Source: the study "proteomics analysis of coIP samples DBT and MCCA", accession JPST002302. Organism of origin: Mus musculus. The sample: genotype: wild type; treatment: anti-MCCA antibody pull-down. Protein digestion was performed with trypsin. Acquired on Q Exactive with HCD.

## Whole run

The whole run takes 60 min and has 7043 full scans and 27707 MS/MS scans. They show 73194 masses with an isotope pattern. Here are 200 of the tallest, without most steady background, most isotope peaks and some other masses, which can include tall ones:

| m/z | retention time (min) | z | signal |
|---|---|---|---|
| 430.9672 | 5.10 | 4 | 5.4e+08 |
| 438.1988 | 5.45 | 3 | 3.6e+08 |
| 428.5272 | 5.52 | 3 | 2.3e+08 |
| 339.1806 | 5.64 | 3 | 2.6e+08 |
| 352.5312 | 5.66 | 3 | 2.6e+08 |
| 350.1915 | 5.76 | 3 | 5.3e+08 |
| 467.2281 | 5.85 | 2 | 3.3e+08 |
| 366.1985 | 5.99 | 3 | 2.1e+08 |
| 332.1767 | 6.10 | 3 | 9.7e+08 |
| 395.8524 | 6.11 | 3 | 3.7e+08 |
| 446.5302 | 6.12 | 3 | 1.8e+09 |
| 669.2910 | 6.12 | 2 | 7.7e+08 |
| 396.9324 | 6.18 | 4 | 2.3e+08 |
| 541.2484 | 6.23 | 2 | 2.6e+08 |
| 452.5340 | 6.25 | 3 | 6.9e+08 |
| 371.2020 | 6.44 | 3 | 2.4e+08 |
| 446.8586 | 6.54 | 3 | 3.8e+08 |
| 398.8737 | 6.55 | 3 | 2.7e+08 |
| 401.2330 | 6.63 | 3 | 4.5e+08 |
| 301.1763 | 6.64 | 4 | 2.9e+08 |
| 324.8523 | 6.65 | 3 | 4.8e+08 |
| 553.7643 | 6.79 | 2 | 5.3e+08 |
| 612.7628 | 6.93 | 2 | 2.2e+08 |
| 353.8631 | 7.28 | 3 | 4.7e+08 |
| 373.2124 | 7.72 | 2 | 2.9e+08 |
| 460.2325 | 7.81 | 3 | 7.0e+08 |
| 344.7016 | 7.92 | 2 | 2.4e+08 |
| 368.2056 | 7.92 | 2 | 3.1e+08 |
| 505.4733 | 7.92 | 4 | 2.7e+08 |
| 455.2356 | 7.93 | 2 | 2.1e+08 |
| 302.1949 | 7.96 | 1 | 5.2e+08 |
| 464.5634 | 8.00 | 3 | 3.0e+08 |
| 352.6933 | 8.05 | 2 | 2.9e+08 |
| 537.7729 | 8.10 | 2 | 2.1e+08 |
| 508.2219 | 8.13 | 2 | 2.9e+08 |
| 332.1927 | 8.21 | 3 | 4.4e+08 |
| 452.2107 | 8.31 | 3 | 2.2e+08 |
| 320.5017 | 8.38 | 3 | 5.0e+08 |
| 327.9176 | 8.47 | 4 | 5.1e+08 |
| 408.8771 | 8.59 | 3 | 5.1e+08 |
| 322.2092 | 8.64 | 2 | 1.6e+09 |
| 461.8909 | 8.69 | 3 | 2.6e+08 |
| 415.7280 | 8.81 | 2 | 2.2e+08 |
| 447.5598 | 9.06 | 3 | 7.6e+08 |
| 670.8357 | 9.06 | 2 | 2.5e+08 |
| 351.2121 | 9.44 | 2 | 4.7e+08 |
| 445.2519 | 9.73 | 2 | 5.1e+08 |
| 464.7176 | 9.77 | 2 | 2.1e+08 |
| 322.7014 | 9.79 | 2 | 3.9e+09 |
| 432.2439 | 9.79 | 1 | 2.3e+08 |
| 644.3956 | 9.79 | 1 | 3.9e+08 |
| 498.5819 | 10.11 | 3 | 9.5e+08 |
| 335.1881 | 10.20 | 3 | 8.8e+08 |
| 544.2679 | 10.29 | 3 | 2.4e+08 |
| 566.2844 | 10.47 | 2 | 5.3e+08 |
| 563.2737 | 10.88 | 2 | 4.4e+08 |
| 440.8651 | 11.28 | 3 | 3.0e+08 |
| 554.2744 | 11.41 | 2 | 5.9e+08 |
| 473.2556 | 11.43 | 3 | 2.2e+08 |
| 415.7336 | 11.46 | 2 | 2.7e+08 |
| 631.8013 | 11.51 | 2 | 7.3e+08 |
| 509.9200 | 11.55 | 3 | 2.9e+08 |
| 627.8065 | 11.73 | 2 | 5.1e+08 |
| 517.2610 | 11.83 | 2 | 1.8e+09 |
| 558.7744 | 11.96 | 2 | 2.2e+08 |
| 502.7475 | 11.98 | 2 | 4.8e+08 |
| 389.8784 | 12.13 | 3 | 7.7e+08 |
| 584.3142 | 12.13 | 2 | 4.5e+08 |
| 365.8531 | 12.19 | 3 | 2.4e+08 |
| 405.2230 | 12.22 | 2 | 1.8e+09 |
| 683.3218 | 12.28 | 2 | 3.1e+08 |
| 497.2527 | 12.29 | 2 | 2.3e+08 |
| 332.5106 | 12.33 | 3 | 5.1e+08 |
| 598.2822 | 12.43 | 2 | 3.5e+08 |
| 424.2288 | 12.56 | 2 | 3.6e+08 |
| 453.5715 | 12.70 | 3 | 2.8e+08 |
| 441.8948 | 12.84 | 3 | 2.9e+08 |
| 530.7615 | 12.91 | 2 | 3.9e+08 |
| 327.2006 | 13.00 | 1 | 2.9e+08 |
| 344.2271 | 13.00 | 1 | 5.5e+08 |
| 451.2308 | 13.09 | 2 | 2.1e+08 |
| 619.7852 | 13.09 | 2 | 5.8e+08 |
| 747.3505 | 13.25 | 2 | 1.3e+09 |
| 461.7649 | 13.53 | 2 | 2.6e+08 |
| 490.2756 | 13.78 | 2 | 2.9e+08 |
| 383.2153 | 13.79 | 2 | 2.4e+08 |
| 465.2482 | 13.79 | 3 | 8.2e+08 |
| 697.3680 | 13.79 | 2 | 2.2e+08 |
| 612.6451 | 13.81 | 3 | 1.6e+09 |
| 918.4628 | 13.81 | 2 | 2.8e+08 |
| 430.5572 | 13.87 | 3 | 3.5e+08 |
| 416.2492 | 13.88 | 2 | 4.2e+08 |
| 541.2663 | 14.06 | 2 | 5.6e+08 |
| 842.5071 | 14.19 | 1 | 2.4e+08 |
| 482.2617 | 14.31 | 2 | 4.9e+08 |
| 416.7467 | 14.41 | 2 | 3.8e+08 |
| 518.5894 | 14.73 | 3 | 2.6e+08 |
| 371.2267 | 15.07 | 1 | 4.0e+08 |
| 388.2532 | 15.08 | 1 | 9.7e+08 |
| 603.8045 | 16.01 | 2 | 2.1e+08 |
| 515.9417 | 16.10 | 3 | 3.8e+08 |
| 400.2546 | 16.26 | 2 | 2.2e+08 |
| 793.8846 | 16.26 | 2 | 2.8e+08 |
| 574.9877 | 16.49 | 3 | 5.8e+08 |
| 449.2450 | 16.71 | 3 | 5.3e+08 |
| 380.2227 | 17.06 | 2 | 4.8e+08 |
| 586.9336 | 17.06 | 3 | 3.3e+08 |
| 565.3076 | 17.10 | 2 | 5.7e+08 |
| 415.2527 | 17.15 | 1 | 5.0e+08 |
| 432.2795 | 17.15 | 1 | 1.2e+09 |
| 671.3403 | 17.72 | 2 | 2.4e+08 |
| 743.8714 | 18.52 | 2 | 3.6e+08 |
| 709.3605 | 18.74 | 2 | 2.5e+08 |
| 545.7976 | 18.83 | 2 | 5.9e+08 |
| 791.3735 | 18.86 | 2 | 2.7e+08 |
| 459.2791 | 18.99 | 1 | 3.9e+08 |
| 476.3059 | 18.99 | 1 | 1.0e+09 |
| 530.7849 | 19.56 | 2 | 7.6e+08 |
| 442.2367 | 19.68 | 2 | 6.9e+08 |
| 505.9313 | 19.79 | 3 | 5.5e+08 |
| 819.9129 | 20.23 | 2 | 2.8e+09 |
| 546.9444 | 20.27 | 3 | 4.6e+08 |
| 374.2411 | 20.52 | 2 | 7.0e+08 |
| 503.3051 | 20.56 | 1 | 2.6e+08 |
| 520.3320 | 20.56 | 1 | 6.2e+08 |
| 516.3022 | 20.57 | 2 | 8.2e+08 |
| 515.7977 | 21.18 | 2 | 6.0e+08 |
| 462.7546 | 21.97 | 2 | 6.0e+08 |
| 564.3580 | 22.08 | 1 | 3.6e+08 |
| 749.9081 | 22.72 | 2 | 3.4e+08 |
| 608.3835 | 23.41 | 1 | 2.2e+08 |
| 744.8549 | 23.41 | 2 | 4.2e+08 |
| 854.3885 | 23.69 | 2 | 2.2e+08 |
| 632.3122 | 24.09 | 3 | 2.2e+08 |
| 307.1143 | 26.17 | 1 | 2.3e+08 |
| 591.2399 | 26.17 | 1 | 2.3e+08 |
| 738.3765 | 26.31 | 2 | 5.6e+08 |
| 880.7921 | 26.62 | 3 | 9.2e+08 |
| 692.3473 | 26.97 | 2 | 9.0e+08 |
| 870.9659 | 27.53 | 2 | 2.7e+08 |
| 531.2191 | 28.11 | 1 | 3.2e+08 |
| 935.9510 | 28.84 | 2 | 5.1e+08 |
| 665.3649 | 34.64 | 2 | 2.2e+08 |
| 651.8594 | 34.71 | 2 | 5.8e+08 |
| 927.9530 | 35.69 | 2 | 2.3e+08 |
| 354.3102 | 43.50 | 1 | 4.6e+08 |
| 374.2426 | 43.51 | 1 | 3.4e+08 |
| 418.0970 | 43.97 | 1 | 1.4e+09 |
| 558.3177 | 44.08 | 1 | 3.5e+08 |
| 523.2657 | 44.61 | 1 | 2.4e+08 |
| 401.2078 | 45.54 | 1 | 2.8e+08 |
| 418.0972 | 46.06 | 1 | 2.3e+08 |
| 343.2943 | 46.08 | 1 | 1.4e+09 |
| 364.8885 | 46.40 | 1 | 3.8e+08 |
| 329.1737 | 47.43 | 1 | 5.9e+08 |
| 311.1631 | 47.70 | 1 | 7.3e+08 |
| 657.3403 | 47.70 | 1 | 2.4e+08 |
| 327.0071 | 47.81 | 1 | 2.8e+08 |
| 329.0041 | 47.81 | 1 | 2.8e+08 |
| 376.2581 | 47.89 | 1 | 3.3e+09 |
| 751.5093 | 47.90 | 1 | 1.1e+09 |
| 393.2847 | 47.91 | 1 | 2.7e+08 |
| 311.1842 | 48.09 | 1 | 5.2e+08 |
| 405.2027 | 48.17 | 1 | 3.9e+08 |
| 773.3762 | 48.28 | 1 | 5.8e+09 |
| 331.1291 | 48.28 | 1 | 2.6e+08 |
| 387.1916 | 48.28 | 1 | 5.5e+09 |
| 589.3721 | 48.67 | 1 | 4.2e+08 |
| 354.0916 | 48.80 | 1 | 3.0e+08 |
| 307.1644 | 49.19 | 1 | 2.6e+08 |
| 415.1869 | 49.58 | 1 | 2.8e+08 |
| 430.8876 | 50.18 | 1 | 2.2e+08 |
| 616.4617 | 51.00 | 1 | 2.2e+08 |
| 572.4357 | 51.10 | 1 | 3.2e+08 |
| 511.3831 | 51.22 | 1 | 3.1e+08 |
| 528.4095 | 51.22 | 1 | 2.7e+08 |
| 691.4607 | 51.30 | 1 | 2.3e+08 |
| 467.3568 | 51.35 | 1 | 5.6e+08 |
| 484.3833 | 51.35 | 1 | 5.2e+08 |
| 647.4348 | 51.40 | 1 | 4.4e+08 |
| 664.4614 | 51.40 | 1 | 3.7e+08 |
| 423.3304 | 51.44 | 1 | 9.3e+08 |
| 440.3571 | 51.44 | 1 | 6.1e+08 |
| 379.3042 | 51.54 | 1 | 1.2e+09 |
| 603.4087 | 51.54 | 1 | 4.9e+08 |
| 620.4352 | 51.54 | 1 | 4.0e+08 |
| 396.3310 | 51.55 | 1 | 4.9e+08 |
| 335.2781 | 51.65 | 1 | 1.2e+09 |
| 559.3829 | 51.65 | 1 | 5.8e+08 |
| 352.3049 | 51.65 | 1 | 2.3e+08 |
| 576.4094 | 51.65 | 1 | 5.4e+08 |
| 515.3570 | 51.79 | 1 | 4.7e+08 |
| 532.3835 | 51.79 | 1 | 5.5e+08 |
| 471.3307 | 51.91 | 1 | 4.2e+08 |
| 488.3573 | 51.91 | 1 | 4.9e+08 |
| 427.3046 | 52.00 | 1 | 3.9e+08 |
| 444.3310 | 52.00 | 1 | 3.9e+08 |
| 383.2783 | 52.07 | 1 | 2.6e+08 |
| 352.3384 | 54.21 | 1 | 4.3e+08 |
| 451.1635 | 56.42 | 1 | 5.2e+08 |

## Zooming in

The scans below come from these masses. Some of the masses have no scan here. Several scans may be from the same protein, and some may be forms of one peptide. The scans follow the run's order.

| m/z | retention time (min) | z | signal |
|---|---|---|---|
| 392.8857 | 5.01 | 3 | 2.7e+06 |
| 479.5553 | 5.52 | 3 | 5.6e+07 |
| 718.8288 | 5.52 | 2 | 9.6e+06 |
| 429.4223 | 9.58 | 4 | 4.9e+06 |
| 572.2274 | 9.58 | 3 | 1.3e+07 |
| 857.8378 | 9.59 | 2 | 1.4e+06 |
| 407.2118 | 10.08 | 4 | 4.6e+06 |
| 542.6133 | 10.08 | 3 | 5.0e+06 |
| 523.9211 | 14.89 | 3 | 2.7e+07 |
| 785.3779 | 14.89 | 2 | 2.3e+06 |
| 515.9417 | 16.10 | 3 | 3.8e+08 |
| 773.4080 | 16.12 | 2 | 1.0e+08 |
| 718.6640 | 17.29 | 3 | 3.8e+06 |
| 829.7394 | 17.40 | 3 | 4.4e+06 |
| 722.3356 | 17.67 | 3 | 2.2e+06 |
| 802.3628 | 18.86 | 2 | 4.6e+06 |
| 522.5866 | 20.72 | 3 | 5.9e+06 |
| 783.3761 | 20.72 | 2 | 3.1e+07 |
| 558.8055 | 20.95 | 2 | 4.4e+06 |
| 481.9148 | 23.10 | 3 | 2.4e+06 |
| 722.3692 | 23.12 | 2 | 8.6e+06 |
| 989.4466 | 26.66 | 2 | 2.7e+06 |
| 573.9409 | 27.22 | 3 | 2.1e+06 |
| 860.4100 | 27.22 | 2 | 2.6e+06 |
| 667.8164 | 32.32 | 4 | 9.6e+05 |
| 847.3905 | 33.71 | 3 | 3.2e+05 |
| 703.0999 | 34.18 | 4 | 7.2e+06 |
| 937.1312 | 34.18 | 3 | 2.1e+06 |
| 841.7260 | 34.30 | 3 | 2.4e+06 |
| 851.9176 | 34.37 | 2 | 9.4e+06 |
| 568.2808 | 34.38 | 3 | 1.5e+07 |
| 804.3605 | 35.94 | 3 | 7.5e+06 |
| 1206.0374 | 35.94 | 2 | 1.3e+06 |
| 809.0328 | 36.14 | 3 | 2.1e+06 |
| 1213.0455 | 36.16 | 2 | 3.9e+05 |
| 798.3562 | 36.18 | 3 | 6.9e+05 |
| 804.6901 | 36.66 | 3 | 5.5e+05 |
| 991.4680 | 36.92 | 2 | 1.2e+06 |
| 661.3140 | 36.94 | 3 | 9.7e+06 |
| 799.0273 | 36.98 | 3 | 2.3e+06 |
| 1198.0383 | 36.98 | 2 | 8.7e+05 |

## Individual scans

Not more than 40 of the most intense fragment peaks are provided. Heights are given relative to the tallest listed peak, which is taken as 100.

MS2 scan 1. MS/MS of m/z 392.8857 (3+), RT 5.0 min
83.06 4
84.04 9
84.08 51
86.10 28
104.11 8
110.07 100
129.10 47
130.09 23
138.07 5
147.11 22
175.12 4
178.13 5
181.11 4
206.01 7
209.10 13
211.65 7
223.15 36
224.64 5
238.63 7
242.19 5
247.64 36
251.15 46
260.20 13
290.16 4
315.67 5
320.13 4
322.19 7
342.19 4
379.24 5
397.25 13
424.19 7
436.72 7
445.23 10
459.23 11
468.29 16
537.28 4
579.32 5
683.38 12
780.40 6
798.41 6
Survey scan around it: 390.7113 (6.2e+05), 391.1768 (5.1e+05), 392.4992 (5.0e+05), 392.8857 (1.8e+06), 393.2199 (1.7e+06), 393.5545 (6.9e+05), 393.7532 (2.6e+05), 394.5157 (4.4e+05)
Peptide candidates:
- HLKN[Deamidated]SQAHLK - 99%
Source protein: Myosin-6 (Myh6, Q02566)
Annotated peaks:
- imm. Q-NH3, 84.04
- imm. K-NH3, 84.08
- imm. L/I, 86.10
- imm. H, 110.07
- y1-H2O, 129.10
- y1-NH3, 130.09
- y1, 147.11
- internal AH-CO, 181.11
- internal AH, 209.10
- a2, 223.15
- b4-H2O^2+, 238.63
- y2-H2O, 242.19
- b4^2+, 247.64
- b2, 251.15
- y2, 260.20
- y5-NH3^2+, 290.16
- internal AHL, 322.19
- y6^2+, 342.19
- b3, 379.24
- y3, 397.25
- internal SQAH, 424.19
- b8^2+, 459.23
- y4, 468.29
- y5-NH3, 579.32
- y6, 683.38
- b7, 780.40
- y7, 798.41

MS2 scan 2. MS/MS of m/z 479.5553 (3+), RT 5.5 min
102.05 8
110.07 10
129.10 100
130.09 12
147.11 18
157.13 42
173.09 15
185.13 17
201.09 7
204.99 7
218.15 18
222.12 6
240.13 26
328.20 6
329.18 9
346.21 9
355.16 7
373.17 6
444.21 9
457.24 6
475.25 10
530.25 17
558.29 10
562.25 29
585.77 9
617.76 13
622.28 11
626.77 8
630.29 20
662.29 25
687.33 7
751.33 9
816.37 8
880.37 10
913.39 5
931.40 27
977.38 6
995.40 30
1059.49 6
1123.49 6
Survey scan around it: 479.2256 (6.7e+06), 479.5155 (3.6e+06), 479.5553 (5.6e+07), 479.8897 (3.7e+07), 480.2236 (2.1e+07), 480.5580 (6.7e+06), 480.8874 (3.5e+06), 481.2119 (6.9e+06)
Peptide candidates:
- LAEKDEEM[Oxidation]EQAK - 99%
Source protein: Myosin-6 (Myh6, Q02566) (or a close relative)
Annotated peaks:
- imm. E, 102.05
- y1-H2O, 129.10
- y1-NH3, 130.09
- y1, 147.11
- a2, 157.13
- internal AE-CO, 173.09
- b2, 185.13
- internal AE, 201.09
- y2, 218.15
- y3-H2O, 328.20
- y3-NH3, 329.18
- y3, 346.21
- internal EKD-H2O, 355.16
- internal EKD, 373.17
- internal AEKD, 444.21
- y4-H2O, 457.24
- y4, 475.25
- y9-CH4SO^2+, 530.25
- y5-CH4SO, 558.29
- y9^2+, 562.25
- y10-H2O^2+, 617.76
- y5, 622.28
- y10^2+, 626.77
- y11-CH4SO^2+, 630.29
- y11^2+, 662.29
- y6-CH4SO, 687.33
- y6, 751.33
- y7-CH4SO, 816.37
- y7, 880.37
- y8-CH4SO, 931.40
- y8-H2O, 977.38
- y8, 995.40
- y9-CH4SO, 1059.49
- y9, 1123.49

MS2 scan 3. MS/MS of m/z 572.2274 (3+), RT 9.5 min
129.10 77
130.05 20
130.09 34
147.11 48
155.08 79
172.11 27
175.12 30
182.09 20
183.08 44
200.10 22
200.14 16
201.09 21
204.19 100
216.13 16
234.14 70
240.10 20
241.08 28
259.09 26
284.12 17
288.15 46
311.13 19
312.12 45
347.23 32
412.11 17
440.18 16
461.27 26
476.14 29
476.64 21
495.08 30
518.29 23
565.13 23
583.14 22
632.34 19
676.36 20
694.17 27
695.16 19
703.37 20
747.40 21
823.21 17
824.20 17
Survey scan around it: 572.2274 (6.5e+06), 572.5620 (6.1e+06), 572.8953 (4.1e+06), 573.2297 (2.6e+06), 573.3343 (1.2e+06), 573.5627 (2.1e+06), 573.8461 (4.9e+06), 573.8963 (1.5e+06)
Peptide candidates:
- QAEEAEEQANTNLSK + an iron(III) ion in place of three protons (+52.911 Da) (site open) - 90%
Source protein: Myosin-6 (Myh6, Q02566) (or a close relative)
Annotated peaks:
- y1-H2O, 129.10
- y1-NH3, 130.09
- y1, 147.11
- a2, 172.11
- b2-H2O, 182.09
- b2-NH3, 183.08
- b2, 200.10
- y2-H2O, 216.13
- y2, 234.14
- y3, 347.23
- y4, 461.27
- y6, 676.36
- y7, 747.40

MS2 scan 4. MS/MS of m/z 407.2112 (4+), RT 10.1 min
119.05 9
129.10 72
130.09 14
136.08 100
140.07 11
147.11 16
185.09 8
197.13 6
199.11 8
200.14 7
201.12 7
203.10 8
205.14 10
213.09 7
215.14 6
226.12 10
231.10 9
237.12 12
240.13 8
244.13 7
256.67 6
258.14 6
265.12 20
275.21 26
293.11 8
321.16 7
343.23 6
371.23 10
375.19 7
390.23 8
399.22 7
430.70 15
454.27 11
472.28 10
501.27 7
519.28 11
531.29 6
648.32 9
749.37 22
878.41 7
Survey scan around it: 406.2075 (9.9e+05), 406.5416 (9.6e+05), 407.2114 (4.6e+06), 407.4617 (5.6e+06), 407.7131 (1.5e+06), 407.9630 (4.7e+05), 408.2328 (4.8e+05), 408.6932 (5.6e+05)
Peptide candidates:
- IKELTYQ[Deamidated]TEEDKK - 95%
Source protein: Myosin-6 (Myh6, Q02566)
Annotated peaks:
- y1-H2O, 129.10
- y1-NH3, 130.09
- imm. Y, 136.08
- y1, 147.11
- internal LT-H2O, 197.13
- internal Q[Deamidated]T-CO, 203.10
- internal Q[Deamidated]T-H2O, 213.09
- internal LT, 215.14
- internal Q[Deamidated]T, 231.10
- internal TY-CO, 237.12
- internal KE-H2O, 240.13
- internal DK, 244.13
- internal KE, 258.14
- internal TY, 265.12
- y2, 275.21
- internal YQ[Deamidated], 293.11
- a3, 343.23
- b3, 371.23
- y6^2+, 375.19
- y3, 390.23
- y7-H2O^2+, 430.70
- internal KELT, 472.28
- y4-H2O, 501.27
- y4, 519.28
- y5, 648.32
- y6, 749.37
- y7, 878.41

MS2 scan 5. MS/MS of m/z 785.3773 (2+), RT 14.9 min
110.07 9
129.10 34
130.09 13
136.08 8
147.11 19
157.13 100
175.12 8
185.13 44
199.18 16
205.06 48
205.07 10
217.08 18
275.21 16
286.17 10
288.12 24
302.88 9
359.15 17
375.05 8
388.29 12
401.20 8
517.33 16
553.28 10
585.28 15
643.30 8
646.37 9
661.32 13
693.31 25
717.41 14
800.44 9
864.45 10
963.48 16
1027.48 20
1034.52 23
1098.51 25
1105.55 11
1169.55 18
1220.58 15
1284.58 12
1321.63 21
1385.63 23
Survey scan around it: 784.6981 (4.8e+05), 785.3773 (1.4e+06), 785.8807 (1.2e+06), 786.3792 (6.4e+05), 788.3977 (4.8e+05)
Peptide candidates:
- AITDAAM[Dioxidation]M[Oxidation]AEELKK - 90%
Source protein: Myosin-6 (Myh6, Q02566) (or a close relative)
Annotated peaks:
- y1-H2O, 129.10
- y1-NH3, 130.09
- y1, 147.11
- a2, 157.13
- b2, 185.13
- internal TD, 217.08
- y2, 275.21
- b3, 286.17
- internal TDA, 288.12
- internal TDAA, 359.15
- y3, 388.29
- b4, 401.20
- y4, 517.33
- y10-CH4SO^2+, 553.28
- y10^2+, 585.28
- y5, 646.37
- y12-CH4SO^2+, 661.32
- y12^2+, 693.31
- y6, 717.41
- y7-CH4SO, 800.44
- y7, 864.45
- y8-CH4SO, 963.48
- y8, 1027.48
- y9-CH4SO, 1034.52
- y9, 1098.51
- y10-CH4SO, 1105.55
- y10, 1169.55
- y11-CH4SO, 1220.58
- y11, 1284.58
- y12-CH4SO, 1321.63
- y12, 1385.63

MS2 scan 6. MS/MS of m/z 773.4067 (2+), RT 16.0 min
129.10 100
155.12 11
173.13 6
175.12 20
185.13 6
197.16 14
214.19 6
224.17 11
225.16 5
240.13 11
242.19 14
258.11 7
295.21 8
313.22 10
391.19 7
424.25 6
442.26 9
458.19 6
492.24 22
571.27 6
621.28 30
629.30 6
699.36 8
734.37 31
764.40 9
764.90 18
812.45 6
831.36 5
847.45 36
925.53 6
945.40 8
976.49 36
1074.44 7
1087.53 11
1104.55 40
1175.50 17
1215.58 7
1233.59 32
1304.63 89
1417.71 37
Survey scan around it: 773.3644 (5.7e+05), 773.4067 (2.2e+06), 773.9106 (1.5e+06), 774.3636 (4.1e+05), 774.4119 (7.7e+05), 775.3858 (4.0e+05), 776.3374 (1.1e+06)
Peptide candidates:
- KLAEQELIETSER - 99%
Source protein: Myosin-6 (Myh6, Q02566) (or a close relative)
Annotated peaks:
- y1, 175.12
- internal LA, 185.13
- a2, 214.19
- b2-H2O, 224.17
- b2-NH3, 225.16
- b2, 242.19
- internal EQ, 258.11
- b3-H2O, 295.21
- b3, 313.22
- y3, 391.19
- b4-H2O, 424.25
- b4, 442.26
- internal AEQE, 458.19
- y4, 492.24
- y5, 621.28
- b6, 699.36
- y6, 734.37
- precursor-H2O^2+, 764.40
- precursor-NH3^2+, 764.90
- b7, 812.45
- y7, 847.45
- b8, 925.53
- y8, 976.49
- y9-NH3, 1087.53
- y9, 1104.55
- y10-H2O, 1215.58
- y10, 1233.59
- y11, 1304.63
- y12, 1417.71
Likely co-fragmented peptide: VTGLTENSDYQYR (2+, m/z 773.36): y4 629.30, y6 831.36, y7 945.40, y8 1074.44, y9 1175.50

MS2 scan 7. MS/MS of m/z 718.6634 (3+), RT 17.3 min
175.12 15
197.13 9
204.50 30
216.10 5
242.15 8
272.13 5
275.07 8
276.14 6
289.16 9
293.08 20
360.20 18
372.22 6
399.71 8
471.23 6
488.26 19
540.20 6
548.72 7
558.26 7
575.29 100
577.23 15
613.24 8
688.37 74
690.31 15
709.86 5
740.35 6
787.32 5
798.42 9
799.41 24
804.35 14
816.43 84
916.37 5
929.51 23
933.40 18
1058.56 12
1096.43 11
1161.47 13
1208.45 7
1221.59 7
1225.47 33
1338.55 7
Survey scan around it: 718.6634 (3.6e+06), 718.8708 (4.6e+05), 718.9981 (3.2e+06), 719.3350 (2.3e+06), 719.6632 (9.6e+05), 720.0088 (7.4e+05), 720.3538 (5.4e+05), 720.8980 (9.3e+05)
Peptide candidates:
- KM[Oxidation]EGDLNEM[Dioxidation]EIQLSQANR - 90%
Source protein: Myosin-6 (Myh6, Q02566)
Annotated peaks:
- y1, 175.12
- internal SQ, 216.10
- internal IQ, 242.15
- y2-NH3, 272.13
- internal EM[Dioxidation]-H2O, 275.07
- b2, 276.14
- y2, 289.16
- internal EM[Dioxidation], 293.08
- y3, 360.20
- y7-H2O^2+, 399.71
- y4-NH3, 471.23
- y4, 488.26
- b9-NH3^2+, 540.20
- b9^2+, 548.72
- y5-NH3, 558.26
- y5, 575.29
- b5, 577.23
- b10^2+, 613.24
- y6, 688.37
- b6, 690.31
- b7-CH4SO, 740.35
- b7-NH3, 787.32
- y7-H2O, 798.42
- y7-NH3, 799.41
- b7, 804.35
- y7, 816.43
- b8-NH3, 916.37
- y8, 929.51
- b8, 933.40
- y9, 1058.56
- b9, 1096.43
- b10-CH4SO, 1161.47
- b10-NH3, 1208.45
- y10, 1221.59
- b10, 1225.47
- b11, 1338.55

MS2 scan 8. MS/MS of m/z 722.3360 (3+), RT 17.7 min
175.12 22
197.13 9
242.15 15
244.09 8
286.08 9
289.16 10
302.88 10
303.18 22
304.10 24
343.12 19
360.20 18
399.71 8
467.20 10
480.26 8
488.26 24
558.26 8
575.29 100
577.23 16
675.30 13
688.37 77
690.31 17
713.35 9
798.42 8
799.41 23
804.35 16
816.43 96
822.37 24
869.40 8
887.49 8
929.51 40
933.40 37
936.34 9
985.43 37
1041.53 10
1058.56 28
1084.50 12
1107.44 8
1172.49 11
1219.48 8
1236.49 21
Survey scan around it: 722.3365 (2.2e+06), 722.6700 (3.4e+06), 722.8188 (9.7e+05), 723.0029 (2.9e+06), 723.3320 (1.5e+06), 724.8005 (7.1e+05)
Peptide candidates: none found

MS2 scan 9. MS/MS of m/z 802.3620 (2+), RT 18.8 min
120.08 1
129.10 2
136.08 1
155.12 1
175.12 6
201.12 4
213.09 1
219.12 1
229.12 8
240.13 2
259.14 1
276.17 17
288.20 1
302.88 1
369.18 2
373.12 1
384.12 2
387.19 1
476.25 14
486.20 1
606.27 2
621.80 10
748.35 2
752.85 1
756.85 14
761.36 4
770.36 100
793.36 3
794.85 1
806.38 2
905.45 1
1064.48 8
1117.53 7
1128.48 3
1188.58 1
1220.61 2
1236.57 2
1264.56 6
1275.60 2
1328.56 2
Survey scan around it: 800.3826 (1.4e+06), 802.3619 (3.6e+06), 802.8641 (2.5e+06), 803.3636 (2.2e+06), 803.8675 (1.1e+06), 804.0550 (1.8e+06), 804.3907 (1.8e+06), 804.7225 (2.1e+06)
Peptide candidates:
- M[Oxidation]VDSLQTSLDAETR and a sodium ion in place of a proton (+21.982 Da), position not fixed by the fragments - 35%
Source protein: Myosin-6 (Myh6, Q02566) (or a close relative), if the peptide is right
Annotated peaks:
- y1, 175.12
- a2, 219.12
- y2-NH3, 259.14
- y2, 276.17
- b3, 384.12
- internal SLDA, 387.19
- y4, 476.25
- precursor-CH4SO^2+, 770.36
- precursor-H2O^2+, 793.36
- b10-CH4SO, 1064.48
- b10, 1128.48
- y11, 1220.61
- b12-CH4SO, 1264.56
- b12, 1328.56

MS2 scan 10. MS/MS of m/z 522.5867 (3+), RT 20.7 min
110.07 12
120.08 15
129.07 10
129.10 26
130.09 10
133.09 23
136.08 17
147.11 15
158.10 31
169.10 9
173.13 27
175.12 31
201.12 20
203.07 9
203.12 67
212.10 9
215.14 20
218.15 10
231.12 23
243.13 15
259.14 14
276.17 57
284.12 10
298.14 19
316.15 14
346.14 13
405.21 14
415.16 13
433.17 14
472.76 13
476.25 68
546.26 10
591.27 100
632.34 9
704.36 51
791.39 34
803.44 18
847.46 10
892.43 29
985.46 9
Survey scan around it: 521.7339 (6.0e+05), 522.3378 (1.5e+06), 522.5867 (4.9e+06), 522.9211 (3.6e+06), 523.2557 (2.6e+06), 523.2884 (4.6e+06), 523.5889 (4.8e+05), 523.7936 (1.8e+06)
Peptide candidates:
- MVDSLQTSLDAETR - 99%
Source protein: Myosin-6 (Myh6, Q02566) (or a close relative)
Annotated peaks:
- internal SL-CO, 173.13
- y1, 175.12
- internal SL, 201.12
- internal DS, 203.07
- a2, 203.12
- b2, 231.12
- y2-NH3, 259.14
- y2, 276.17
- internal DSL-H2O, 298.14
- internal DSL, 316.15
- b3, 346.14
- y3, 405.21
- b4-H2O, 415.16
- b4, 433.17
- y4, 476.25
- b5, 546.26
- y5, 591.27
- y6, 704.36
- y7, 791.39
- y8, 892.43

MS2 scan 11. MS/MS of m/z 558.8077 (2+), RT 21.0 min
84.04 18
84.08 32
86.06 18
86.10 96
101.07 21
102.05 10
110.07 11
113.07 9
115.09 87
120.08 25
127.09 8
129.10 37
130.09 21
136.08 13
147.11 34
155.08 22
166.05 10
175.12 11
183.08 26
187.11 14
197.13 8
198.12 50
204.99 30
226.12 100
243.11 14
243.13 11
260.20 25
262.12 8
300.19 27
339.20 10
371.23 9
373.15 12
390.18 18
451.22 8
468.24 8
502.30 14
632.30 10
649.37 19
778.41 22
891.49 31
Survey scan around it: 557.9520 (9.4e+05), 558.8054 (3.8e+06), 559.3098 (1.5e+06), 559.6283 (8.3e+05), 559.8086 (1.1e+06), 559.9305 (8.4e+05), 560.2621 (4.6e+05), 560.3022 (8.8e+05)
Peptide candidates:
- [Delta:H(2)C(2)]-AQLEFNQIK - 90%
Source protein: Myosin-6 (Myh6, Q02566) (or a close relative)
Annotated peaks:
- imm. E-H2O, 84.04
- imm. K-NH3, 84.08
- imm. L/I, 86.10
- imm. Q, 101.07
- imm. E, 102.05
- imm. F, 120.08
- y1-H2O, 129.10
- y1-NH3, 130.09
- y1, 147.11
- a2, 198.12
- b2, 226.12
- internal NQ, 243.11
- internal LE, 243.13
- y2, 260.20
- internal FN, 262.12
- b3, 339.20
- y3-NH3, 371.23
- internal FNQ, 390.18
- b4-NH3, 451.22
- b4, 468.24
- y4, 502.30
- y5, 649.37
- y6, 778.41
- y7, 891.49

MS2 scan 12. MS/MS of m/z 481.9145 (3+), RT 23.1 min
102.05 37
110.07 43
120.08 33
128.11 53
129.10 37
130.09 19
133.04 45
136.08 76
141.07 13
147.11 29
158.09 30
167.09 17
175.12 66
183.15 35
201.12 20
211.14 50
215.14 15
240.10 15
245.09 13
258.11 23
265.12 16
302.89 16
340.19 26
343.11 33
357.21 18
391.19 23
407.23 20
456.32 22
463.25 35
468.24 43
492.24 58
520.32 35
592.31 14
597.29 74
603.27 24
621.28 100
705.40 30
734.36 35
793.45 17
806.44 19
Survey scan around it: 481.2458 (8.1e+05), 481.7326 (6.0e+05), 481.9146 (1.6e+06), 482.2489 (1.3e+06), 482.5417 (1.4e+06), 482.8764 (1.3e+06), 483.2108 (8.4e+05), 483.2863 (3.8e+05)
Against scan 6, this peptide measures about 102.08 Da lighter. The peaks in common include that scan's y1, y3, y4, y5 and y6. Moved by the same mass: that scan's b3 to 211.14 (b2 here), b4 to 340.19 (b3 here), b6 to 597.29 (b5 here).
Peptide candidates:
- [Delta:H(2)C(2)]-LAEQELIETSER - 90%
Source protein: Myosin-6 (Myh6, Q02566) (or a close relative)
Annotated peaks:
- imm. E, 102.05
- y1-NH3, 158.09
- y1, 175.12
- a2, 183.15
- b2, 211.14
- internal EQ-H2O, 240.10
- internal EQ, 258.11
- b3, 340.19
- y3, 391.19
- b4, 468.24
- y4, 492.24
- b5, 597.29
- y5-H2O, 603.27
- y5, 621.28
- y6, 734.36

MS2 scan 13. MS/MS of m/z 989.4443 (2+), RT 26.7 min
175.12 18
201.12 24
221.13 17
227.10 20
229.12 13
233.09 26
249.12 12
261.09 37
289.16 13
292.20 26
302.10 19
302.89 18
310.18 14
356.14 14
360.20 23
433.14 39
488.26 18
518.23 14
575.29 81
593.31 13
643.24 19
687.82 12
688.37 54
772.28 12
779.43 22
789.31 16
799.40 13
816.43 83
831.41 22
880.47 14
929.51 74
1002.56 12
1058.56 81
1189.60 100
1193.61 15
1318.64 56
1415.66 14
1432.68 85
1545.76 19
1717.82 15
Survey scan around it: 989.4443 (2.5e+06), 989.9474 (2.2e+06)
Compared with scan 7, this peptide measures about 176.09 Da lighter. Recurring here: scan 7's y2, y3, y4, y5, y6, y7, y8 and y9.
Peptide candidates:
- MEGDLNEMEIQLSQANR - 90%
Source protein: Myosin-6 (Myh6, Q02566)
Annotated peaks:
- y1, 175.12
- internal LS, 201.12
- internal DL, 229.12
- a2, 233.09
- b2, 261.09
- y2, 289.16
- internal EGD, 302.10
- y3, 360.20
- b4, 433.14
- y4, 488.26
- y5, 575.29
- b6-NH3, 643.24
- y6, 688.37
- b7-NH3, 772.28
- b7, 789.31
- y7-NH3, 799.40
- y7, 816.43
- y8, 929.51
- y9, 1058.56
- y10, 1189.60
- y11, 1318.64
- y12-NH3, 1415.66
- y12, 1432.68
- y13, 1545.76
- y15, 1717.82

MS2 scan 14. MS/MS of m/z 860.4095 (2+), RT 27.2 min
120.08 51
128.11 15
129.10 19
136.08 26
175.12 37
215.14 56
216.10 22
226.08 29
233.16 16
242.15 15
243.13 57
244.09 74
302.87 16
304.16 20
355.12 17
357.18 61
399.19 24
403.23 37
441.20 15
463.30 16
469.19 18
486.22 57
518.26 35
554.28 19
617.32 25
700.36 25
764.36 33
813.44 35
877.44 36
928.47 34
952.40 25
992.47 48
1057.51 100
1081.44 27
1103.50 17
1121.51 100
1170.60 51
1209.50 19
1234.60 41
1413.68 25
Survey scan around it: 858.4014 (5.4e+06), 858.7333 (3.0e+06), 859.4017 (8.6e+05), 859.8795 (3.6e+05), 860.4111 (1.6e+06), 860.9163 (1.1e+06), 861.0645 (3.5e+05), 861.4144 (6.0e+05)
Peptide candidates:
- LQ[Deamidated]NEIEDLM[Oxidation]VDVER - 95%
Source protein: Myosin-6 (Myh6, Q02566) (or a close relative)
Annotated peaks:
- y1, 175.12
- a2, 215.14
- internal Q[Deamidated]N-CO, 216.10
- b2, 243.13
- internal Q[Deamidated]N, 244.09
- y2, 304.16
- b3, 357.18
- y3, 403.23
- b4-NH3, 469.19
- b4, 486.22
- y4, 518.26
- y5, 617.32
- y6-CH4SO, 700.36
- y6, 764.36
- y7-CH4SO, 813.44
- y7, 877.44
- y8-CH4SO, 928.47
- y8, 992.47
- y9-CH4SO, 1057.51
- b9, 1103.50
- y9, 1121.51
- y10-CH4SO, 1170.60
- y10, 1234.60
- y12-CH4SO, 1413.68

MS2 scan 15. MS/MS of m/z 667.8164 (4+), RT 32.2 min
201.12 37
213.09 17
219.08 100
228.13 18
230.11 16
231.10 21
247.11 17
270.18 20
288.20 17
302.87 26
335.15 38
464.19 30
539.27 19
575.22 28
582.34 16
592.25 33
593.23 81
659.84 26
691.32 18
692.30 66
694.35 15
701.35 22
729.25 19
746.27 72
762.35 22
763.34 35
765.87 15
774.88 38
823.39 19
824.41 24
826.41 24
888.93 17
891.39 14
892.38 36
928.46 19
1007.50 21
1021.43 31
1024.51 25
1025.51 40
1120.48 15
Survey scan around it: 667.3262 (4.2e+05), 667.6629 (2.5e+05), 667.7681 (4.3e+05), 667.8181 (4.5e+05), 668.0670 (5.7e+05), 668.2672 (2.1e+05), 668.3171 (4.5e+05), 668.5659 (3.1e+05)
Peptide candidates:
- KKM[Oxidation]ESDLTQLQTEVEEAVQ[Deamidated]EC[Carbamidomethyl]R - 90%
Source protein: Myosin-6 (Myh6, Q02566)
Annotated peaks:
- internal TE-H2O, 213.09
- internal TQ, 230.11
- internal TE, 231.10
- y2, 335.15
- y3, 464.19
- b9^2+, 539.27
- y4-H2O, 575.22
- y4, 593.23
- b11^2+, 659.84
- y5, 692.30
- b12-H2O^2+, 701.35
- y6, 763.34
- b13-H2O^2+, 765.87
- b13^2+, 774.88
- b14^2+, 824.41
- b15^2+, 888.93
- y7, 892.38
- y8, 1021.43
- y9, 1120.48

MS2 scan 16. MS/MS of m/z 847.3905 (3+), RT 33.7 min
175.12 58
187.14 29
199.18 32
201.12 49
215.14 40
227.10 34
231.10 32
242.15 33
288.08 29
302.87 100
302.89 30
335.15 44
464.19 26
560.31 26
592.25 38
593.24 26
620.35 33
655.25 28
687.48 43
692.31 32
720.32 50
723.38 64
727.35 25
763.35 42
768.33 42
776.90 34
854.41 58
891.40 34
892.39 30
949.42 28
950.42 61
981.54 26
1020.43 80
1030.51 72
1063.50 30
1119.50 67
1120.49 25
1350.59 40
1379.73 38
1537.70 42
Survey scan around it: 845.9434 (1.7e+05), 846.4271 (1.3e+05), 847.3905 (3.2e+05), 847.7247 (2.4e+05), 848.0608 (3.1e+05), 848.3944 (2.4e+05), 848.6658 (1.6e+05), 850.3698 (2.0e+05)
Peptide candidates:
- KM[Oxidation]ESDLTQ[Deamidated]LQTEVEEAVQEC[Carbamidomethyl]R - 40%
- KM[Oxidation]ESDLTQLQTEVEEAVQ[Deamidated]EC[Carbamidomethyl]R - 30%
- KM[Oxidation]ESDLTQLQTEVEEAVQEC[Carbamidomethyl]R at M+1 - 20%
Source protein: Myosin-6 (Myh6, Q02566)
Annotated peaks (top candidate):
- y1, 175.12
- y2, 335.15
- y3, 464.19
- y4, 592.25
- b6, 720.32
- y7, 891.40
- b8, 950.42
- y8, 1020.43
- b9, 1063.50
- y9, 1119.50

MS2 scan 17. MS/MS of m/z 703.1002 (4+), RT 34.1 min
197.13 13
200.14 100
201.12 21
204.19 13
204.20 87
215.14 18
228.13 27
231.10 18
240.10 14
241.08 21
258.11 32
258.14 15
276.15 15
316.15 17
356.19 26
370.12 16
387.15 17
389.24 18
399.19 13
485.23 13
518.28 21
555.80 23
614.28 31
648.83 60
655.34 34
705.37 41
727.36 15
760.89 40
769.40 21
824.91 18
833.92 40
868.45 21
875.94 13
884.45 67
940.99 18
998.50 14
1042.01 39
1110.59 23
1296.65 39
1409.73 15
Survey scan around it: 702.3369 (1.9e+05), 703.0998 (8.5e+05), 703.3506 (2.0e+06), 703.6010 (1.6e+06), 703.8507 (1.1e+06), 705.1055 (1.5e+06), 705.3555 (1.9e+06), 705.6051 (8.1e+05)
Peptide candidates:
- NLQEEISDLTEQLGEGGKNVHELEK - 99%
Source protein: Myosin-6 (Myh6, Q02566)
Annotated peaks:
- internal LT-H2O, 197.13
- a2, 200.14
- internal IS, 201.12
- internal LT, 215.14
- b2, 228.13
- internal TE, 231.10
- internal QE-H2O, 240.10
- internal QE, 258.11
- y2-H2O, 258.14
- y2, 276.15
- internal ISD, 316.15
- b3, 356.19
- internal QEE, 387.15
- y3, 389.24
- b4, 485.23
- y4, 518.28
- y10^2+, 555.80
- b5, 614.28
- y12^2+, 648.83
- y5, 655.34
- y13^2+, 705.37
- b6, 727.36
- y14-NH3^2+, 760.89
- y14^2+, 769.40
- y15-H2O^2+, 824.91
- y15^2+, 833.92
- y7, 868.45
- y16-NH3^2+, 875.94
- y16^2+, 884.45
- y17^2+, 940.99
- y18^2+, 998.50
- y19^2+, 1042.01
- y10, 1110.59
- y12, 1296.65
- y13, 1409.73

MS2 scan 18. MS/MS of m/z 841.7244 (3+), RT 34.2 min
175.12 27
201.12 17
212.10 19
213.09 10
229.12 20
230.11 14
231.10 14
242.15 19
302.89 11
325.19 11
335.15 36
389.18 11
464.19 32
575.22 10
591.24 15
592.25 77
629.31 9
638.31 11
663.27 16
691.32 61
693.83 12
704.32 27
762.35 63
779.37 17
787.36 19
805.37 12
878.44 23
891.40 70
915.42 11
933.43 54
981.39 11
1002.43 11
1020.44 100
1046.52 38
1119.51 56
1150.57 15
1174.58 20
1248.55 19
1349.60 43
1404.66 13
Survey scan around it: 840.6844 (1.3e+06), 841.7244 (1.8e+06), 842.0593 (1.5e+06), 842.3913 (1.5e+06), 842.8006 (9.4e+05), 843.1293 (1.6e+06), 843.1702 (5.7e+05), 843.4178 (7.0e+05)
Peptide candidates:
- KMESDLTQLQTEVEEAVQEC[Carbamidomethyl]R - 99%
Source protein: Myosin-6 (Myh6, Q02566)
Annotated peaks:
- y1, 175.12
- internal DL-CO, 201.12
- internal TQ-H2O, 212.10
- internal TE-H2O, 213.09
- internal DL, 229.12
- internal TQ, 230.11
- internal TE, 231.10
- internal QL, 242.15
- y2, 335.15
- b3, 389.18
- y3, 464.19
- y4-NH3, 575.22
- b5, 591.24
- y4, 592.25
- b11-H2O^2+, 629.31
- b11^2+, 638.31
- y5, 691.32
- b12-H2O^2+, 693.83
- b6, 704.32
- y6, 762.35
- b7-H2O, 787.36
- b7, 805.37
- y7, 891.40
- b8-H2O, 915.42
- b8, 933.43
- y8-H2O, 1002.43
- y8, 1020.44
- b9, 1046.52
- y9, 1119.51
- b10, 1174.58
- y10, 1248.55
- y11, 1349.60
- b12, 1404.66

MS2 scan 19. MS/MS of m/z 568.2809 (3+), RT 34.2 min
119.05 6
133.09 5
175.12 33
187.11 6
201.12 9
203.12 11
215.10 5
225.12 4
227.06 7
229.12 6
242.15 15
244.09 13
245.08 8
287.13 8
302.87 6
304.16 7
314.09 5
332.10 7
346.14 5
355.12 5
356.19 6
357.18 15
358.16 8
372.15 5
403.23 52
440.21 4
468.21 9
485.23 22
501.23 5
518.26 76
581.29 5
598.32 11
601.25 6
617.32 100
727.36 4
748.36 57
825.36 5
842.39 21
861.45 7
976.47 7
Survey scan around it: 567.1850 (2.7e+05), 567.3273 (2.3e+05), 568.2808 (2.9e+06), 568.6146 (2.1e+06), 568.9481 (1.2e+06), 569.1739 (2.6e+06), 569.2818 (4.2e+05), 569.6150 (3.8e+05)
Against scan 14, this peptide measures about 16.98 Da lighter. The peaks in common include that scan's y1, y2, y3, y4 and y5.
Peptide candidates:
- LQNEIEDLMVDVER - 99%
Source protein: Myosin-6 (Myh6, Q02566) (or a close relative)
Annotated peaks:
- y1, 175.12
- internal VD-CO, 187.11
- internal DL-CO, 201.12
- internal VD, 215.10
- b2-NH3, 225.12
- internal ED-H2O, 227.06
- internal DL, 229.12
- b2, 242.15
- internal NE, 244.09
- internal ED, 245.08
- y2-NH3, 287.13
- y2, 304.16
- internal MVD, 346.14
- b3, 356.19
- internal NEI, 357.18
- internal IED, 358.16
- internal QNE, 372.15
- y3, 403.23
- b4-NH3, 468.21
- b4, 485.23
- y4-NH3, 501.23
- y4, 518.26
- b5-NH3, 581.29
- b5, 598.32
- y5, 617.32
- b6, 727.36
- y6, 748.36
- b7-NH3, 825.36
- b7, 842.39
- y7, 861.45
- y8, 976.47

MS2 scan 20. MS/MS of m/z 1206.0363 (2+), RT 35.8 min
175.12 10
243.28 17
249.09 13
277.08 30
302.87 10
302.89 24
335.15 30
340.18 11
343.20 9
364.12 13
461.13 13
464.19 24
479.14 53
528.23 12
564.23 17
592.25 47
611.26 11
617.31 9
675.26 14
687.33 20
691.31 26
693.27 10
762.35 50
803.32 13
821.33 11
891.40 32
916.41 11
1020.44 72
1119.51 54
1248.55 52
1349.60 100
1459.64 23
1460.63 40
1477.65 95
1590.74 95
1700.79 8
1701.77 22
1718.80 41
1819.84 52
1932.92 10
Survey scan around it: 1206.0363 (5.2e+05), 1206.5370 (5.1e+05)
Relative to scan 18, the neutral mass is about 112.09 Da lighter. The peaks in common include scan 18's y4, y5, y6, y7, y8, y9, y10 and y11. Moved by the same mass: scan 18's b3 to 277.08 (b2 here), b5 to 479.14 (b4 here), b7 to 693.27 (b6 here), b8 to 821.33 (b7 here).
Peptide candidates:
- M[Oxidation]ESDLTQLQTEVEEAVQEC[Carbamidomethyl]R - 99%
Source protein: Myosin-6 (Myh6, Q02566)
Annotated peaks:
- y1, 175.12
- a2, 249.09
- b2, 277.08
- y2, 335.15
- internal LTQ, 343.20
- b3, 364.12
- b4-H2O, 461.13
- y3, 464.19
- b4, 479.14
- b5-CH4SO, 528.23
- y4, 592.25
- b6-H2O, 675.26
- y5, 691.31
- b6, 693.27
- y6, 762.35
- b7-H2O, 803.32
- b7, 821.33
- y7, 891.40
- b8-H2O, 916.41
- y8, 1020.44
- y9, 1119.51
- y10, 1248.55
- y11, 1349.60
- y12-H2O, 1459.64
- y12-NH3, 1460.63
- y12, 1477.65
- y13, 1590.74
- y14-H2O, 1700.79
- y14-NH3, 1701.77
- y14, 1718.80
- y16, 1932.92

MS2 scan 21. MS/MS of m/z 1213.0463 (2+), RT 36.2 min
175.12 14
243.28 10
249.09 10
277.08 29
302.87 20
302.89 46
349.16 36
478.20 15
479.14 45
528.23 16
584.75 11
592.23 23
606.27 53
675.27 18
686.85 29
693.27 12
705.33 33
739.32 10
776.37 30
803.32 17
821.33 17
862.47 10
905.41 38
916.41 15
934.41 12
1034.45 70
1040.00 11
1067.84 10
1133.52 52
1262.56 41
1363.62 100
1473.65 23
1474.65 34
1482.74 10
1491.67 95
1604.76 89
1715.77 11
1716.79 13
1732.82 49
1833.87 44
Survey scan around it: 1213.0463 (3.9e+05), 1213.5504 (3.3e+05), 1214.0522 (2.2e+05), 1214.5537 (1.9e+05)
Relative to scan 20, this peptide measures about 14.02 Da heavier. The peaks in common include scan 20's b2, b4, b6, b7 and y1. Shifted by that mass: that scan's y2 to 349.16, y3 to 478.20, y4 to 606.27, y5 to 705.33, y6 to 776.37.
Peptide candidates:
- M[Oxidation]ESDLTQLQTEVEEAVQEC[Propionamide]R - 90%
Source protein: Myosin-6 (Myh6, Q02566)
Annotated peaks:
- y1, 175.12
- a2, 249.09
- b2, 277.08
- y2, 349.16
- y3, 478.20
- b4, 479.14
- b5-CH4SO, 528.23
- b5, 592.23
- y4, 606.27
- b6-H2O, 675.27
- b6, 693.27
- y5, 705.33
- y6, 776.37
- b7-H2O, 803.32
- b7, 821.33
- y7, 905.41
- b8-H2O, 916.41
- b8, 934.41
- y8, 1034.45
- y9, 1133.52
- y10, 1262.56
- y11, 1363.62
- y12-H2O, 1473.65
- y12-NH3, 1474.65
- y12, 1491.67
- y13, 1604.76
- y14-NH3, 1715.77
- y14-NH3 isotope, 1716.79
- y14, 1732.82
- y15, 1833.87

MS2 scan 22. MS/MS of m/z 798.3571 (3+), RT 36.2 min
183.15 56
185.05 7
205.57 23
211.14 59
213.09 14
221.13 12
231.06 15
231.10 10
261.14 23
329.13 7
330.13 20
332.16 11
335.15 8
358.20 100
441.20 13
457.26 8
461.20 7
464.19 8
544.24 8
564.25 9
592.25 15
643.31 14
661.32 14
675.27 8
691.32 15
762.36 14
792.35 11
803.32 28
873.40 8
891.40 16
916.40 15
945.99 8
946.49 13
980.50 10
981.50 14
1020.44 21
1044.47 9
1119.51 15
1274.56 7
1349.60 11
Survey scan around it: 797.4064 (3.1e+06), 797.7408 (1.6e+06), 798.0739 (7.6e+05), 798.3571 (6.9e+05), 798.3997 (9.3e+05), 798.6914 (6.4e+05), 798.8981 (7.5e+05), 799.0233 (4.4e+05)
Peptide candidates:
- M[Oxidation]ESD[Dehydrated]LTQLQTEVEEAVQEC[Carbamidomethyl]R - 30%
- M[Oxidation]ESDLT[Dehydrated]QLQTEVEEAVQEC[Carbamidomethyl]R - 25%
- M[Oxidation]ES[Dehydrated]DLTQLQTEVEEAVQEC[Carbamidomethyl]R - 15%
- M[Oxidation]E[Dehydrated]SDLTQLQTEVEEAVQEC[Carbamidomethyl]R - 15%
The fragments leave the site open.
Source protein: Myosin-6 (Myh6, Q02566)
Annotated peaks (top candidate):
- b2-CH4SO, 213.09
- internal EEA, 330.13
- y2, 335.15
- y3, 464.19
- y4, 592.25
- b6, 675.27
- y5, 691.32
- y6, 762.36
- precursor-H2O^3+, 792.35
- b7, 803.32
- y7, 891.40
- b8, 916.40
- y8, 1020.44
- b9, 1044.47
- y9, 1119.51
- b11, 1274.56
- y11, 1349.60

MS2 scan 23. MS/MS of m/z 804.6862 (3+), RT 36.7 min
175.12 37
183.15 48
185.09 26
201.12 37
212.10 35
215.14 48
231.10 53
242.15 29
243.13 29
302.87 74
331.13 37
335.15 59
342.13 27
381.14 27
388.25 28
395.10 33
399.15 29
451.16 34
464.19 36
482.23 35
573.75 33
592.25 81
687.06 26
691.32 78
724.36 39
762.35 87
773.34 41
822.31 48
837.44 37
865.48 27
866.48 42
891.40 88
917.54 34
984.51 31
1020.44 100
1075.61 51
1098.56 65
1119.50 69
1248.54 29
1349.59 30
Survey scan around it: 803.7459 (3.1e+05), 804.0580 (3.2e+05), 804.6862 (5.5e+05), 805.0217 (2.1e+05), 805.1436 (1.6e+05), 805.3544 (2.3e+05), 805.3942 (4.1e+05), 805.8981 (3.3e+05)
Compared with scan 20, this peptide measures about 0.98 Da heavier. Shared peaks include scan 20's y4, y5, y6, y7, y8, y9, y10 and y11. Shifted by that mass: scan 20's b7 to 822.31.
Peptide candidates:
- M[Oxidation]ESDLTQ[Deamidated]LQTEVEEAVQEC[Carbamidomethyl]R - 90%
Source protein: Myosin-6 (Myh6, Q02566)
Annotated peaks:
- y1, 175.12
- internal LT, 215.14
- internal TQ[Deamidated], 231.10
- internal LQ, 242.15
- internal Q[Deamidated]L, 243.13
- y2, 335.15
- y3, 464.19
- y4, 592.25
- y5, 691.32
- y6, 762.35
- b7, 822.31
- y7, 891.40
- y8, 1020.44
- y9, 1119.50
- y10, 1248.54
- y11, 1349.59

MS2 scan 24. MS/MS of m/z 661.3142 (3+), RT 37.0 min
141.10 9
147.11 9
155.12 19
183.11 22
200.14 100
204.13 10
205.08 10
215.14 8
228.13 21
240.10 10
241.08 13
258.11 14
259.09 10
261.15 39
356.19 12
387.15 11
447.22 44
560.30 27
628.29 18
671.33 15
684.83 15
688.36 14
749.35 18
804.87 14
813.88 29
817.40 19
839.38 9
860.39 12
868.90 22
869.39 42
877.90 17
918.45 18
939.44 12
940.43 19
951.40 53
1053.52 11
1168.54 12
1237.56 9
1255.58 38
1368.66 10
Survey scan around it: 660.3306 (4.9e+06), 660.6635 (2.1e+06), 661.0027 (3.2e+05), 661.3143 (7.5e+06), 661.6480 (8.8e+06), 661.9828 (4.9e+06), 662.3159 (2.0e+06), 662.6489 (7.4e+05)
Compared with scan 17, this peptide measures about 827.45 Da lighter. Shared peaks include scan 17's b2 and b3. Shifted by that mass, divided by the ion's charge: scan 17's y19^2+ to 628.29 (y12^2+ here).
Peptide candidates:
- NLQEEISDLTEQLGEGGK with a sodium ion in place of a proton (+21.982 Da) (unlocalised) - 90%
Source protein: Myosin-6 (Myh6, Q02566)
Annotated peaks:
- y1, 147.11
- a2, 200.14
- y2, 204.13
- internal LT, 215.14
- b2, 228.13
- internal QE-H2O, 240.10
- internal EE-H2O, 241.08
- internal QE, 258.11
- internal EE, 259.09
- y3, 261.15
- b3, 356.19
- internal QEE, 387.15
- y5, 447.22
- y6, 560.30
- y12^2+, 628.29
- y7-NH3, 671.33
- y13^2+, 684.83
- y7, 688.36
- y14^2+, 749.35
- y15-H2O^2+, 804.87
- y15^2+, 813.88
- y8, 817.40
- y16-H2O^2+, 868.90
- y16-NH3^2+, 869.39
- y16^2+, 877.90
- y9, 918.45
- b8, 951.40
- y11, 1168.54
- y12-H2O, 1237.56
- y12, 1255.58
- y13, 1368.66

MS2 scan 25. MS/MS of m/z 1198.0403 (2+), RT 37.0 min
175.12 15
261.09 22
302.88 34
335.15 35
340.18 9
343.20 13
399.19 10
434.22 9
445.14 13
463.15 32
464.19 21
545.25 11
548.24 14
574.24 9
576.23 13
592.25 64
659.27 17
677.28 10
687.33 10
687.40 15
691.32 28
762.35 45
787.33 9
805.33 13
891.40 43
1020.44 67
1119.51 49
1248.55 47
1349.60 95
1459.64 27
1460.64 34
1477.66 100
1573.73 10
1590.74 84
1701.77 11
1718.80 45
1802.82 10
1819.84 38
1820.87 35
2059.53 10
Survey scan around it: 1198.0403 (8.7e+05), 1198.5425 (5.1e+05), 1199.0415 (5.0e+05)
Against scan 20, this peptide measures about 15.99 Da lighter. Recurring here: scan 20's y7, y8, y9, y10, y11, y12, y13 and y14. Shifted by that mass: that scan's b2 to 261.09, b4 to 463.15, b6 to 677.28, b7 to 805.33.
Peptide candidates:
- MESDLTQLQTEVEEAVQEC[Carbamidomethyl]R - 99%
Source protein: Myosin-6 (Myh6, Q02566)
Annotated peaks:
- y1, 175.12
- b2, 261.09
- y2, 335.15
- internal LTQ, 343.20
- b4-H2O, 445.14
- b4, 463.15
- y3, 464.19
- a5, 548.24
- y4-H2O, 574.24
- b5, 576.23
- y4, 592.25
- b6-H2O, 659.27
- b6, 677.28
- y5, 691.32
- y6, 762.35
- b7-H2O, 787.33
- b7, 805.33
- y7, 891.40
- y8, 1020.44
- y9, 1119.51
- y10, 1248.55
- y11, 1349.60
- y12-H2O, 1459.64
- y12-NH3, 1460.64
- y12, 1477.66
- y13, 1590.74
- y14-NH3, 1701.77
- y14, 1718.80
- y15-NH3, 1802.82
- y15, 1819.84

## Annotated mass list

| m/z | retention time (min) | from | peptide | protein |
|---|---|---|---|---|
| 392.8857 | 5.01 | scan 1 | HLKN[Deamidated]SQAHLK | Myh6 |
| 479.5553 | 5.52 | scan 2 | LAEKDEEM[Oxidation]EQAK | Myh6 (or a close relative) |
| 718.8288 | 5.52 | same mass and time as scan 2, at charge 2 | LAEKDEEM[Oxidation]EQAK | Myh6 (or a close relative) |
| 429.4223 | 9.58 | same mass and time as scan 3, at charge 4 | QAEEAEEQANTNLSK with an iron(III) ion in place of three protons (+52.911 Da) (unlocalised) | Myh6 (or a close relative) |
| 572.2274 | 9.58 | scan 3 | QAEEAEEQANTNLSK with an iron(III) ion in place of three protons (+52.911 Da); the site is not settled | Myh6 (or a close relative) |
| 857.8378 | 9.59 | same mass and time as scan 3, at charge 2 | QAEEAEEQANTNLSK with an iron(III) ion in place of three protons (+52.911 Da); the site is not settled | Myh6 (or a close relative) |
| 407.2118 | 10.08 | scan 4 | IKELTYQ[Deamidated]TEEDKK | Myh6 |
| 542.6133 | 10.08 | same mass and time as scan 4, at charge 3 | IKELTYQ[Deamidated]TEEDKK | Myh6 |
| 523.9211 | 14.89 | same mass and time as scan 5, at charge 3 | AITDAAM[Dioxidation]M[Oxidation]AEELKK | Myh6 (or a close relative) |
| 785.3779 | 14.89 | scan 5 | AITDAAM[Dioxidation]M[Oxidation]AEELKK | Myh6 (or a close relative) |
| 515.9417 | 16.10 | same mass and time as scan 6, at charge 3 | KLAEQELIETSER | Myh6 (or a close relative) |
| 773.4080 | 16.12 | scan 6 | KLAEQELIETSER | Myh6 (or a close relative) |
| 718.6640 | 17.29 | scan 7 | KM[Oxidation]EGDLNEM[Dioxidation]EIQLSQANR | Myh6 |
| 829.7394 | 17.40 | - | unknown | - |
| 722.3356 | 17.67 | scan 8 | unknown | - |
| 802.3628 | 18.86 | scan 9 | M[Oxidation]VDSLQTSLDAETR plus a sodium ion in place of a proton (+21.982 Da), site not determined (only a guess) | Myh6 (or a close relative), if the peptide is right |
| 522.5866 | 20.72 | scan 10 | MVDSLQTSLDAETR | Myh6 (or a close relative) |
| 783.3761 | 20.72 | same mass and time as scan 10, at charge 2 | MVDSLQTSLDAETR | Myh6 (or a close relative) |
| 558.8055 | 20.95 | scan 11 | [Delta:H(2)C(2)]-AQLEFNQIK | Myh6 (or a close relative) |
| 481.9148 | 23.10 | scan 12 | [Delta:H(2)C(2)]-LAEQELIETSER | Myh6 (or a close relative) |
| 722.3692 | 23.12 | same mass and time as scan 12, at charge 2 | [Delta:H(2)C(2)]-LAEQELIETSER | Myh6 (or a close relative) |
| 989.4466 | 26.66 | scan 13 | MEGDLNEMEIQLSQANR | Myh6 |
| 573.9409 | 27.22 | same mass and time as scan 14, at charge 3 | LQ[Deamidated]NEIEDLM[Oxidation]VDVER | Myh6 (or a close relative) |
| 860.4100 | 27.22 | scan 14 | LQ[Deamidated]NEIEDLM[Oxidation]VDVER | Myh6 (or a close relative) |
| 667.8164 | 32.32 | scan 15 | KKM[Oxidation]ESDLTQLQTEVEEAVQ[Deamidated]EC[Carbamidomethyl]R | Myh6 |
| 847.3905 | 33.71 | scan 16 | KM[Oxidation]ESDLTQ[Deamidated]LQTEVEEAVQEC[Carbamidomethyl]R (modification uncertain) | Myh6 |
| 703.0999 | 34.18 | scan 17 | NLQEEISDLTEQLGEGGKNVHELEK | Myh6 |
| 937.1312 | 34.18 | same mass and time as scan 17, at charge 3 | NLQEEISDLTEQLGEGGKNVHELEK | Myh6 |
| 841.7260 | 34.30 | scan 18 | KMESDLTQLQTEVEEAVQEC[Carbamidomethyl]R | Myh6 |
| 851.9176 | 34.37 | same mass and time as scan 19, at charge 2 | LQNEIEDLMVDVER | Myh6 (or a close relative) |
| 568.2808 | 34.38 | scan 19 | LQNEIEDLMVDVER | Myh6 (or a close relative) |
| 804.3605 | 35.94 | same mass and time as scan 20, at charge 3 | M[Oxidation]ESDLTQLQTEVEEAVQEC[Carbamidomethyl]R | Myh6 |
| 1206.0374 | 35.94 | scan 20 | M[Oxidation]ESDLTQLQTEVEEAVQEC[Carbamidomethyl]R | Myh6 |
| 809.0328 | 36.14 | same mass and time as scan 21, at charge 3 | M[Oxidation]ESDLTQLQTEVEEAVQEC[Propionamide]R | Myh6 |
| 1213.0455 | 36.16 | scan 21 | M[Oxidation]ESDLTQLQTEVEEAVQEC[Propionamide]R | Myh6 |
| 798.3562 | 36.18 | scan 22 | M[Oxidation]ESD[Dehydrated]LTQLQTEVEEAVQEC[Carbamidomethyl]R (site uncertain) | Myh6 |
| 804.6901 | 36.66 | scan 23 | M[Oxidation]ESDLTQ[Deamidated]LQTEVEEAVQEC[Carbamidomethyl]R | Myh6 |
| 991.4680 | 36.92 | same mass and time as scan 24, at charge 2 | NLQEEISDLTEQLGEGGK with a sodium ion in place of a proton (+21.982 Da) (unlocalised) | Myh6 |
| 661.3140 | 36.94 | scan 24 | NLQEEISDLTEQLGEGGK and a sodium ion in place of a proton (+21.982 Da), position not fixed by the fragments | Myh6 |
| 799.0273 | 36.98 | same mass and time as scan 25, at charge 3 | MESDLTQLQTEVEEAVQEC[Carbamidomethyl]R | Myh6 |
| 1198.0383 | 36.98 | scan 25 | MESDLTQLQTEVEEAVQEC[Carbamidomethyl]R | Myh6 |

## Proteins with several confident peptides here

- Scans 1, 2, 3, 4, 5, 6, 7, 10, 11, 12, 13, 14, 15, 16, 17, 18, 19, 20, 21, 22, 23, 24 and 25: 17 peptides of Myosin-6 (Myh6, Q02566). These scans cover residues 1423-1436, 1506-1530, 1563-1571, 1578-1589, 1595-1608, 1619-1636, 1644-1653, 1702-1714, 1730-1751, 1760-1773, 1849-1861 and 1883-1897 of its 1938 residues. 8 of the peptides could also come from a close relative. Scan 9 may belong here too.